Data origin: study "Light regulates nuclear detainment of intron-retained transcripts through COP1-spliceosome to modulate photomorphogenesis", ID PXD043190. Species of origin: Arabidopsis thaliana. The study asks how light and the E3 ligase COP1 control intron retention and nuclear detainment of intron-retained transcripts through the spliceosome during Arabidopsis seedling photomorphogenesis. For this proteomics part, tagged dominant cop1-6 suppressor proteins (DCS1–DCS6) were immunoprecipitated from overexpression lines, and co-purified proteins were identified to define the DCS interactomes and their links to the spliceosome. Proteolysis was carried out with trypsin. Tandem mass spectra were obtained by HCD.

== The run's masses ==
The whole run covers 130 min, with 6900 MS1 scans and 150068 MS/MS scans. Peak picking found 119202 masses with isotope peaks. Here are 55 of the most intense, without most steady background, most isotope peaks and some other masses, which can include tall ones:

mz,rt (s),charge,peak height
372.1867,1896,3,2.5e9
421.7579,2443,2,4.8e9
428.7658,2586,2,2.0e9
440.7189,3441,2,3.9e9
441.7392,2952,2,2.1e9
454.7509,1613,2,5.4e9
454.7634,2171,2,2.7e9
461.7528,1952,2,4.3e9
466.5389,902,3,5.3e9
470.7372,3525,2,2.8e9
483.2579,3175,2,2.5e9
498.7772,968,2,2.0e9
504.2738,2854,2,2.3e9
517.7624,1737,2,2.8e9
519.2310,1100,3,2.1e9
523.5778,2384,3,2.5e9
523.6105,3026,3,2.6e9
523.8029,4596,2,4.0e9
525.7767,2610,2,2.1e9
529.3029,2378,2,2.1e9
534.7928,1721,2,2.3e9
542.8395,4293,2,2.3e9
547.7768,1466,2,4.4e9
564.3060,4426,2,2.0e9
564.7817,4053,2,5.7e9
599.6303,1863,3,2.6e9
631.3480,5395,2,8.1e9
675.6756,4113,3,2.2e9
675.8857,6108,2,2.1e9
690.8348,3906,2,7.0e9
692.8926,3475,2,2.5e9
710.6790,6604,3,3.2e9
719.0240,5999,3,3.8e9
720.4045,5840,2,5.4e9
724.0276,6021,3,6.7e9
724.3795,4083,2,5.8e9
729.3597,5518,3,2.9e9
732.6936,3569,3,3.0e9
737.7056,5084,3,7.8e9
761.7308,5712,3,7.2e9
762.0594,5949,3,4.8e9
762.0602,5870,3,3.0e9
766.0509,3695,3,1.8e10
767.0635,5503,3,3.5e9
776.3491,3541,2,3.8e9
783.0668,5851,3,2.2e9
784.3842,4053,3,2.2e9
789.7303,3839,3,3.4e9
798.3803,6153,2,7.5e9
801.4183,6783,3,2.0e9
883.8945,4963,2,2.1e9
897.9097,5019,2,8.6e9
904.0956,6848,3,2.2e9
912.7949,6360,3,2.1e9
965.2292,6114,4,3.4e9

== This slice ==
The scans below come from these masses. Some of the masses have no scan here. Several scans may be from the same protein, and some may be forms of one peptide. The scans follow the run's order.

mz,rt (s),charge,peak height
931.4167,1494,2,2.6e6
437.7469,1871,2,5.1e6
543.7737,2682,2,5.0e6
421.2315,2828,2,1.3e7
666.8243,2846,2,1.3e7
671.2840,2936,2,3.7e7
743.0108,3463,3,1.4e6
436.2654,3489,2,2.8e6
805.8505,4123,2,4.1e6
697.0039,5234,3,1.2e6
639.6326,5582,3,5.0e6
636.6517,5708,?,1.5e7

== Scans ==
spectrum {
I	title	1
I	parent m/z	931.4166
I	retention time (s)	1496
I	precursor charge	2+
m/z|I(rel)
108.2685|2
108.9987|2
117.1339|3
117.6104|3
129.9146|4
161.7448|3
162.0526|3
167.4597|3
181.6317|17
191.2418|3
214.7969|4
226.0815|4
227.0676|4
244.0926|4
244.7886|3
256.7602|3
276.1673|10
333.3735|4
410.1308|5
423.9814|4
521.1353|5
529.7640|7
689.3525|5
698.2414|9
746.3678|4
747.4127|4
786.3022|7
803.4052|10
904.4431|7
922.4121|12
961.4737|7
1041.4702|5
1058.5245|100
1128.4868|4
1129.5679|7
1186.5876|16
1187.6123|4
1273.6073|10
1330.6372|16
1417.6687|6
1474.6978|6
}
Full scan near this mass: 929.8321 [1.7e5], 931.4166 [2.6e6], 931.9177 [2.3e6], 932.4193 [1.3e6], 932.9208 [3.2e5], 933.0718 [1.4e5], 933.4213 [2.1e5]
Fragment ions: 276.1673 = y2 +TR | 689.3525 = y6 | 746.3678 = y7 +G | 803.4052 = y8 +G | 904.4431 = y9 +T | 961.4737 = y10 +G | 1058.5245 = y11 +P | 529.7640 = y11++ | 1129.5679 = y12 +A | 1186.5876 = y13 +G | 1273.6073 = y14 +S | 1330.6372 = y15 +G | 1417.6687 = y16 +S | 1474.6978 = y17 +G | 244.0926 = b2 +QD | 226.0815 = b2-H2O | 227.0676 = b2-NH3 | 786.3022 = b10-H2O | 922.4121 = prec-H2O++
Ranked matches: {"QDGSGSGSGAPGTGGGNLETR": "99%"}

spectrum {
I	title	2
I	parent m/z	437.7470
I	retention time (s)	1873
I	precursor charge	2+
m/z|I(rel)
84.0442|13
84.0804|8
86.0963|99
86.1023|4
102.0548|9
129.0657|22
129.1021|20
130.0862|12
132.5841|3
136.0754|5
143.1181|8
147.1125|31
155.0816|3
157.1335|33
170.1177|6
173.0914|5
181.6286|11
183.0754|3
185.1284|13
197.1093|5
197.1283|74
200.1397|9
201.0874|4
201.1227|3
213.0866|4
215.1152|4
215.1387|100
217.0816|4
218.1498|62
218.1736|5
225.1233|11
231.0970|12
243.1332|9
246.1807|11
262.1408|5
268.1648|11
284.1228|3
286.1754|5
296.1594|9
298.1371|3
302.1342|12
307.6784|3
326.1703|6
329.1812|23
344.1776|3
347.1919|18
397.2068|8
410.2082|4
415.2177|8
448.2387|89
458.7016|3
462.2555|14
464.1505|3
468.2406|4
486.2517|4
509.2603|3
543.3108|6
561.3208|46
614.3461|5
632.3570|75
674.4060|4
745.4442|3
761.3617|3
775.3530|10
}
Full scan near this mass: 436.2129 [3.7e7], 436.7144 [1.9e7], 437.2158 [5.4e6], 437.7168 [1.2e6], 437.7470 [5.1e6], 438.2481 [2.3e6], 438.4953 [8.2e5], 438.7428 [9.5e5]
Fragment ions: 147.1125 = y1 +K | 218.1498 = y2 +A | 347.1919 = y3 +E | 448.2387 = y4 +T | 561.3208 = y5 +L | 632.3570 = y6 +A | 745.4442 = y7 +I | 243.1332 = b2 +EI | 129.1021 = y1-H2O | 130.0862 = y1-NH3 | 200.1397 = y2-H2O | 201.1227 = y2-NH3 | 329.1812 = y3-H2O | 543.3108 = y5-H2O | 614.3461 = y6-H2O | 307.6784 = y6-H2O++ | 225.1233 = b2-H2O | 296.1594 = b3-H2O | 102.0548 = a1 | 215.1387 = a2 | 286.1754 = a3 | 157.1335 = int. IA-CO | 173.0914 = int. EA-CO | 183.0754 = int. EA-H2O | 185.1284 = int. IA | 201.0874 = int. EA | 213.0866 = int. TE-H2O | 231.0970 = int. TE | 284.1228 = int. TEA-H2O | 302.1342 = int. TEA | 415.2177 = int. ALTE | 84.0442 = Imm-E-H2O | 84.0804 = Imm-K-NH3 | 86.0963 = Imm-L/I
Ranked matches: {"EIALTEAK": "99%"}

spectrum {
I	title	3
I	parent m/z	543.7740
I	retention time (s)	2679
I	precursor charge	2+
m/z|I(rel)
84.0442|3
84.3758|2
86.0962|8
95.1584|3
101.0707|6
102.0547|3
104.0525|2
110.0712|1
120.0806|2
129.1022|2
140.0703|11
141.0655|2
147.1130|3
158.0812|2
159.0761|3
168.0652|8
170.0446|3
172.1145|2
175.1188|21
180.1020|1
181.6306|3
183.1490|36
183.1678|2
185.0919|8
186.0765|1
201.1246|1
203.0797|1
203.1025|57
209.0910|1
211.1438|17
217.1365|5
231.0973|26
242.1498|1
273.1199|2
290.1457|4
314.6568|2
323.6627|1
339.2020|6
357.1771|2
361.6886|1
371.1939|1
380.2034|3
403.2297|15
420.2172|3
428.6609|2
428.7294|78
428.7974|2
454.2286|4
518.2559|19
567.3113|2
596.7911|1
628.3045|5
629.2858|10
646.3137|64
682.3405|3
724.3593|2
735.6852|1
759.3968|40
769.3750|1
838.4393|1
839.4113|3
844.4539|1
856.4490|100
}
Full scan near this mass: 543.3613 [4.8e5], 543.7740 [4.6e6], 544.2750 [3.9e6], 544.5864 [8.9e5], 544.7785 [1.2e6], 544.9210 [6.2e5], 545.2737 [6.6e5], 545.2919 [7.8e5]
Fragment ions: 175.1188 = y1 +R | 290.1457 = y2 +D | 403.2297 = y3 +L | 518.2559 = y4 +D | 646.3137 = y5 +Q | 323.6627 = y5++ | 759.3968 = y6 +L | 380.2034 = y6++ | 856.4490 = y7 +P | 428.7294 = y7++ | 231.0973 = b2 +TE | 273.1199 = y2-NH3 | 628.3045 = y5-H2O | 629.2858 = y5-NH3 | 314.6568 = y5-H2O++ | 371.1939 = y6-H2O++ | 838.4393 = y7-H2O | 420.2172 = y7-NH3++ | 203.1025 = a2 | 183.1490 = int. PL-CO | 211.1438 = int. PL | 242.1498 = int. LQ | 339.2020 = int. PLQ | 357.1771 = int. LQD | 454.2286 = int. PLQD | 567.3113 = int. PLQDL | 682.3405 = int. PLQDLD | 84.0442 = Imm-E-H2O | 86.0962 = Imm-L/I | 101.0707 = Imm-Q | 102.0547 = Imm-E
Ranked matches: {"TEPLQDLDR": "99%"}

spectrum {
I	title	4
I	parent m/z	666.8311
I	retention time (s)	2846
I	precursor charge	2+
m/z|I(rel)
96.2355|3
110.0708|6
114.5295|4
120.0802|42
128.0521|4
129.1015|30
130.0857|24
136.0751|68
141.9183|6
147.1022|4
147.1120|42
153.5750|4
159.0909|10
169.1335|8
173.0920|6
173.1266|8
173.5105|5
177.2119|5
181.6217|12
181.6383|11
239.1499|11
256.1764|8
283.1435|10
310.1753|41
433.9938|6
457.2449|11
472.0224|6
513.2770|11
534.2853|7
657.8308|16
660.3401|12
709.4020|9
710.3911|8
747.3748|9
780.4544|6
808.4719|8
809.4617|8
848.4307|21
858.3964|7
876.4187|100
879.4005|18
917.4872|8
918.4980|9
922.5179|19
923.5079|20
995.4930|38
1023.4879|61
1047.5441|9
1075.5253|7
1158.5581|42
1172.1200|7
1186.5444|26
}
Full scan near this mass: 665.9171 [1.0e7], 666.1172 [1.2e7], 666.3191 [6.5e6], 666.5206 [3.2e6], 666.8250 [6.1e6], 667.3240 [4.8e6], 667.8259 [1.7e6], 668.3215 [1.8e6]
Fragment ions: 147.1120 = y1 +K | 310.1753 = y2 +Y | 457.2449 = y3 +F | 256.1764 = b2 +VR | 513.2770 = b4 +QE | 660.3401 = b5 +F | 747.3748 = b6 +S | 876.4187 = b7 +E | 1023.4879 = b8 +F | 1186.5444 = b9 +Y | 129.1015 = y1-H2O | 130.0857 = y1-NH3 | 239.1499 = b2-NH3 | 995.4930 = a8 | 1158.5581 = a9 | 657.8308 = prec-H2O++ | 120.0802 = Imm-F | 136.0751 = Imm-Y
Ranked matches: {"VRQEFSEFYK": "99%"}

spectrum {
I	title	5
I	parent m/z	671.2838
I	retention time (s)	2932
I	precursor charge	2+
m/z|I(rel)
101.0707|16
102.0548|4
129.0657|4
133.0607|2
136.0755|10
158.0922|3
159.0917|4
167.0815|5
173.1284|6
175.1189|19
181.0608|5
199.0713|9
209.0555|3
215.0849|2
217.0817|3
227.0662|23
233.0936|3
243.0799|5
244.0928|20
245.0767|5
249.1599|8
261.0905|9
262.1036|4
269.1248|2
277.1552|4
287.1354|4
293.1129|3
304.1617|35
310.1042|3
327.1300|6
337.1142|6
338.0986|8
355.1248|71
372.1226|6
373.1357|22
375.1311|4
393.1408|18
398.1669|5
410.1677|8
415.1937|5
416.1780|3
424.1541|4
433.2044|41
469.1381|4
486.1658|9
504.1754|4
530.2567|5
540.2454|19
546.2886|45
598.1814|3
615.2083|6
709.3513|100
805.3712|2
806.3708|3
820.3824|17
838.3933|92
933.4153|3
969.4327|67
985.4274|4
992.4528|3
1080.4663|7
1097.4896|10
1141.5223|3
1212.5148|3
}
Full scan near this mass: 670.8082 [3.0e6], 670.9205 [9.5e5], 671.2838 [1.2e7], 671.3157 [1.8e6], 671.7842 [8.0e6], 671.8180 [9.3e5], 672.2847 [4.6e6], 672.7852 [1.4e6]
Fragment ions: 175.1189 = y1 +R | 304.1617 = y2 +E | 433.2044 = y3 +E | 546.2886 = y4 +I | 709.3513 = y5 +Y | 838.3933 = y6 +E | 969.4327 = y7 +M | 1097.4896 = y8 +Q | 1212.5148 = y9 +D | 245.0767 = b2 +ED | 373.1357 = b3 +Q | 504.1754 = b4 +M | 158.0922 = y1-NH3 | 287.1354 = y2-NH3 | 415.1937 = y3-H2O | 416.1780 = y3-NH3 | 820.3824 = y6-H2O | 1080.4663 = y8-NH3 | 540.2454 = y8-H2O++ | 227.0662 = b2-H2O | 355.1248 = b3-H2O | 486.1658 = b4-H2O | 615.2083 = b5-H2O | 102.0548 = a1 | 217.0817 = a2 | 233.0936 = int. ME-CO | 243.0799 = int. ME-H2O | 244.0928 = int. DQ | 249.1599 = int. YI-CO | 261.0905 = int. ME | 277.1552 = int. YI | 293.1129 = int. EY | 375.1311 = int. DQM | 424.1541 = int. MEY | 101.0707 = Imm-Q | 136.0755 = Imm-Y
Ranked matches: {"EDQMEYIEER": "50%", "EDQMEYLEER": "50%"}
The sequence fits with Ile and with Leu.

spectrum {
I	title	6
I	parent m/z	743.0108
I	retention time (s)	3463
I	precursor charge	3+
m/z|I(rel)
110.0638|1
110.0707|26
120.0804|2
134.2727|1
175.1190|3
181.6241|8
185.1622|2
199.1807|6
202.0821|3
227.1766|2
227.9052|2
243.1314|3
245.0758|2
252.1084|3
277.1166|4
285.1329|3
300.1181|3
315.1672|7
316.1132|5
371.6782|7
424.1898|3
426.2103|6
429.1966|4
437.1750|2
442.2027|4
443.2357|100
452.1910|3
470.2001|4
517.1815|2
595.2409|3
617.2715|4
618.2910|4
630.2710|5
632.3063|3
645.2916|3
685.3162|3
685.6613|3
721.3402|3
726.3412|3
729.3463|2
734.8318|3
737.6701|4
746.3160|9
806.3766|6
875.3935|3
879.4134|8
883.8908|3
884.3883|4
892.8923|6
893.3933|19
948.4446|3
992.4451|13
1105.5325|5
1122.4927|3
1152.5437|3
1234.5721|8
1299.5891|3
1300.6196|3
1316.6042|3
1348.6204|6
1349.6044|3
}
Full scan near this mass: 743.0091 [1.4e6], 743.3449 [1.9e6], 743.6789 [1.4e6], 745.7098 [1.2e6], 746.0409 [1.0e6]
Fragment ions: 175.1190 = y1 +R | 443.2357 = y4 +PGN | 645.2916 = y6 +SD | 371.6782 = y7++ +P | 879.4134 = y8 +H | 1122.4927 = y10 +EN | 618.2910 = y11++ +I | 470.2001 = b5 | 617.2715 = b6 +F | 746.3160 = b7 +E | 992.4451 = b9 +FV | 1105.5325 = b10 +I | 1234.5721 = b11 +E | 1348.6204 = b12 +N | 892.8923 = b16++ | 426.2103 = y4-NH3 | 452.1910 = b5-H2O | 734.8318 = b13-NH3++ | 883.8908 = b16-H2O++ | 884.3883 = b16-NH3++ | 442.2027 = a5 | 252.1084 = int. NH | 277.1166 = int. FE | 285.1329 = int. HF | 300.1181 = int. PSD | 424.1898 = int. FEF | 437.1750 = int. HPSD | 110.0707 = Imm-H | 120.0804 = Imm-F
Ranked matches: {"SSGTHFEFVIENHPSDPGNR": "99%"}

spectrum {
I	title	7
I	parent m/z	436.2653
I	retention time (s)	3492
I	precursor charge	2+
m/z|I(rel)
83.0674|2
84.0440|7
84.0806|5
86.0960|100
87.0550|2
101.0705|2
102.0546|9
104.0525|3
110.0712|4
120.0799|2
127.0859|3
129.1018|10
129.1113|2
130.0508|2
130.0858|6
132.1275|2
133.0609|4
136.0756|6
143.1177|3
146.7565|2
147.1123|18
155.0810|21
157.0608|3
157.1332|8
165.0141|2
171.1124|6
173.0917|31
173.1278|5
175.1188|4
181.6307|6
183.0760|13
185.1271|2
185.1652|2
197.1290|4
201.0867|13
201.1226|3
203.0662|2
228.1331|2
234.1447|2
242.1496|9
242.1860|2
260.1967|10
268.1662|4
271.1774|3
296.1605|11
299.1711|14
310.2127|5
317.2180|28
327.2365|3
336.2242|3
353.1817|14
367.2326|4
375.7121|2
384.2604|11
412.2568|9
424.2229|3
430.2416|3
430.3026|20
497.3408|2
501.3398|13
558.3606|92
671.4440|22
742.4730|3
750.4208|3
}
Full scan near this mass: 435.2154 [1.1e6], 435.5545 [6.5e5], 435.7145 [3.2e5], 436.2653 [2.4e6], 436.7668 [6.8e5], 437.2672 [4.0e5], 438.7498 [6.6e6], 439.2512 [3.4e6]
Fragment ions: 147.1123 = y1 +K | 260.1967 = y2 +L | 317.2180 = y3 +G | 430.3026 = y4 +L | 501.3398 = y5 +A | 558.3606 = y6 +G | 671.4440 = y7 +L | 336.2242 = y7++ | 201.0867 = b2 +EA | 129.1018 = y1-H2O | 130.0858 = y1-NH3 | 242.1860 = y2-H2O | 183.0760 = b2-H2O | 296.1605 = b3-H2O | 353.1817 = b4-H2O | 424.2229 = b5-H2O | 102.0546 = a1 | 173.0917 = a2 | 143.1177 = int. LG-CO | 157.1332 = int. AL-CO | 171.1124 = int. LG | 185.1271 = int. AL | 242.1496 = int. ALG | 299.1711 = int. GALG | 84.0440 = Imm-E-H2O | 84.0806 = Imm-K-NH3 | 86.0960 = Imm-L/I
Ranked matches: {"EALGALGLK": "99%"}

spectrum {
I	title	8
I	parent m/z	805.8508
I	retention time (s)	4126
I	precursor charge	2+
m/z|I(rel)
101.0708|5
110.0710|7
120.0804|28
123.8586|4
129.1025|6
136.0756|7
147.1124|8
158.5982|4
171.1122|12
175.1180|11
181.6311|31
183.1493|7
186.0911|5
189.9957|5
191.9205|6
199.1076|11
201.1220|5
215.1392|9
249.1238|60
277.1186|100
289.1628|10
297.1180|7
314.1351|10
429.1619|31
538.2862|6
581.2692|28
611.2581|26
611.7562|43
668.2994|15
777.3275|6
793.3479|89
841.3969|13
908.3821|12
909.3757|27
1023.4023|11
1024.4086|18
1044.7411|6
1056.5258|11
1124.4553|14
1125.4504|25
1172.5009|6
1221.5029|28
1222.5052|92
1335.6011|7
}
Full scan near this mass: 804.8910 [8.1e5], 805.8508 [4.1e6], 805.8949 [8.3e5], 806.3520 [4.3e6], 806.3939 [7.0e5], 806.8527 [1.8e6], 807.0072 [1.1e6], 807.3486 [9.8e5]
Fragment ions: 175.1180 = y1 +R | 289.1628 = y2 +N | 581.2692 = y4 +YE | 793.3479 = y6 +PD | 908.3821 = y7 +D | 1023.4023 = y8 +D | 1124.4553 = y9 +T | 1221.5029 = y10 +P | 611.2581 = y10++ | 277.1186 = b2 +FE | 249.1238 = a2 | 171.1122 = int. PT-CO | 199.1076 = int. PT | 314.1351 = int. PTD | 429.1619 = int. PTDD | 120.0804 = Imm-F | 136.0756 = Imm-Y
Ranked matches: {"FELPTDDPDYENR": "99%"}

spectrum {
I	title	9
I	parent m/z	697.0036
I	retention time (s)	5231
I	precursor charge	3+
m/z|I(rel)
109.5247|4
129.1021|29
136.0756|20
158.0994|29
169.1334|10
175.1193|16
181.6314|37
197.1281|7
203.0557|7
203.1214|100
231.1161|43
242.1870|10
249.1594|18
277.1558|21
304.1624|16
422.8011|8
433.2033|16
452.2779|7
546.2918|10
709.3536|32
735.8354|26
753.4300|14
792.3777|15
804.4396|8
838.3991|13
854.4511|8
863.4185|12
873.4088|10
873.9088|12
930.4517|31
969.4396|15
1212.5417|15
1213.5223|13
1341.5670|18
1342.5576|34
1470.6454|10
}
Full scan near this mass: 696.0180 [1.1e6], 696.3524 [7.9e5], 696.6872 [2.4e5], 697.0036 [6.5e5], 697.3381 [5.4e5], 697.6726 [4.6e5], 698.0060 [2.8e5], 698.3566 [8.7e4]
Fragment ions: 175.1193 = y1 +R | 304.1624 = y2 +E | 433.2033 = y3 +E | 546.2918 = y4 +I | 709.3536 = y5 +Y | 838.3991 = y6 +E | 969.4396 = y7 +M | 1341.5670 = y10 +EDQ | 873.4088 = y13++ +YLK | 231.1161 = b2 +MV | 203.1214 = a2 | 242.1870 = int. LK | 249.1594 = int. LY-CO | 277.1558 = int. LY | 136.0756 = Imm-Y | 873.9088 = y13++ 13C
Ranked matches: {"MVLYLKEDQMEYIEER": "50%", "MVLYLKEDQMEYLEER": "50%"}
The sequence fits with Ile and with Leu.

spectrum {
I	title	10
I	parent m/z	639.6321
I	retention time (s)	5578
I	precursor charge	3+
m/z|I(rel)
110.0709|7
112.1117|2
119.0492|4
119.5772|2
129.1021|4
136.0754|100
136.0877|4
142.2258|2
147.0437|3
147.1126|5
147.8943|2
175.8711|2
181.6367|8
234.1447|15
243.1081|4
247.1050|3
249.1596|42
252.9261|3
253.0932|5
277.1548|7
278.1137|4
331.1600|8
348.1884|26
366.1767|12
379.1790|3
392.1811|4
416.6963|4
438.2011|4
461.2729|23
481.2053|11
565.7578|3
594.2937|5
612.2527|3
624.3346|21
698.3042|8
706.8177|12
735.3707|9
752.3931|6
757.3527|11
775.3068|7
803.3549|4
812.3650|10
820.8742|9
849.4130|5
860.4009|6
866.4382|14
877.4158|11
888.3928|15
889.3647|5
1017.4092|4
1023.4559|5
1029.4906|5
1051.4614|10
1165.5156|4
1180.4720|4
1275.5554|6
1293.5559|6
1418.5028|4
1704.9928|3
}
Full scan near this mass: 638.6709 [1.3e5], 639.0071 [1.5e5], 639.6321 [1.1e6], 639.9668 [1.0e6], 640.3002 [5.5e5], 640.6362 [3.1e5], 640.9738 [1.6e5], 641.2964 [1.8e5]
Fragment ions: 147.1126 = y1 +K | 234.1447 = y2 +S | 348.1884 = y3 +N | 461.2729 = y4 +I | 624.3346 = y5 +Y | 752.3931 = y6 +Q | 866.4382 = y7 +N | 1029.4906 = y8 +Y | 1275.5554 = y10 +DM | 706.8177 = y11++ +H | 820.8742 = y13++ +DL | 877.4158 = y14++ +L | 277.1548 = b2 +YL | 392.1811 = b3 +D | 757.3527 = b6 +LHD | 379.1790 = b6++ | 888.3928 = b7 +M | 1051.4614 = b8 +Y | 1293.5559 = b10 +NQ | 129.1021 = y1-H2O | 331.1600 = y3-NH3 | 735.3707 = y6-NH3 | 849.4130 = y7-NH3 | 698.3042 = y11-NH3++ | 812.3650 = y13-NH3++ | 249.1596 = a2 | 860.4009 = a7 | 1023.4559 = a8 | 243.1081 = int. NQ | 253.0932 = int. HD | 278.1137 = int. YN | 366.1767 = int. DLH | 481.2053 = int. DLHD | 110.0709 = Imm-H | 136.0754 = Imm-Y
Ranked matches: {"YLDLHDMYNQYINSK": "99%"}

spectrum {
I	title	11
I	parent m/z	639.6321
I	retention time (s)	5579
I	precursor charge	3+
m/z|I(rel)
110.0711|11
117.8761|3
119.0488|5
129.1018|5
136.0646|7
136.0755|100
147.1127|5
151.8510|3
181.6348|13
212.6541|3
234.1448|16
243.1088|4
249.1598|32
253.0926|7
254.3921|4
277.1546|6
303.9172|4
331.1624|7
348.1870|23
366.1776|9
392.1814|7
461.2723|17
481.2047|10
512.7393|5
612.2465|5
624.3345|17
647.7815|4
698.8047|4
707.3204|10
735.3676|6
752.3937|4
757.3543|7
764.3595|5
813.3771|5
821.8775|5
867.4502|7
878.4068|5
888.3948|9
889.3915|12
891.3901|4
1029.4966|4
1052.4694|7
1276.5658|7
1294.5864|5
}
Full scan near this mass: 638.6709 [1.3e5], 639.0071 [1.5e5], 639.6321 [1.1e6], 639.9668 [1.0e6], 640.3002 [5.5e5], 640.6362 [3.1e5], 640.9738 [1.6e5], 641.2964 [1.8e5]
Same precursor as scan 10 and at about the same time. Recurring here: scan 10's b7, y1, y2, y3, y4, y5, y6 and y8.
Fragment ions: 147.1127 = y1 +K | 234.1448 = y2 +S | 348.1870 = y3 +N | 461.2723 = y4 +I | 624.3345 = y5 +Y | 752.3937 = y6 +Q | 1029.4966 = y8 +YN | 277.1546 = b2 +YL | 392.1814 = b3 +D | 757.3543 = b6 +LHD | 888.3948 = b7 +M | 129.1018 = y1-H2O | 331.1624 = y3-NH3 | 735.3676 = y6-NH3 | 249.1598 = a2 | 243.1088 = int. NQ | 253.0926 = int. HD | 366.1776 = int. DLH | 481.2047 = int. DLHD | 110.0711 = Imm-H | 136.0755 = Imm-Y
Ranked matches: {"YLDLHDMYNQYINSK": "99%"}

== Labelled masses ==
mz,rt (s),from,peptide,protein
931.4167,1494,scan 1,QDGSGSGSGAPGTGGGNLETR,At3g19950
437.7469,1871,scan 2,EIALTEAK,ATO
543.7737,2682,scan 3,TEPLQDLDR,ATO
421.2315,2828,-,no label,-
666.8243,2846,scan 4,VRQEFSEFYK,RPN9B
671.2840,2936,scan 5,EDQMEYIEER (I or L uncertain),HSP90-3 (or a close relative)
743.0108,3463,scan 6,SSGTHFEFVIENHPSDPGNR,At3g19950
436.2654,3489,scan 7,EALGALGLK,ATO
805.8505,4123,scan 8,FELPTDDPDYENR,At3g19950
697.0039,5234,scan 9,MVLYLKEDQMEYIEER (I or L uncertain),HSP90-3
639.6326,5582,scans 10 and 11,YLDLHDMYNQYINSK,ATO
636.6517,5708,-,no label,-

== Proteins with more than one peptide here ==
- Scans 1, 6 and 8: 3 peptides of E3 ubiquitin-protein ligase RING1-like (At3g19950, Q8LPN7). These scans cover residues 138-157, 258-270 and 303-323 of its 328 residues.
- Scans 2, 3, 7, 10 and 11: 4 peptides of Splicing factor SF3a60 homolog (ATO, Q9FG01). These scans cover residues 137-151, 199-207, 261-269 and 321-328 of its 504 residues.
- Scans 5 and 9: 2 peptides of Heat shock protein 90-3 (HSP90-3, P51818). These scans cover residues 174-189 of its 699 residues. 1 of the peptides could also come from a close relative.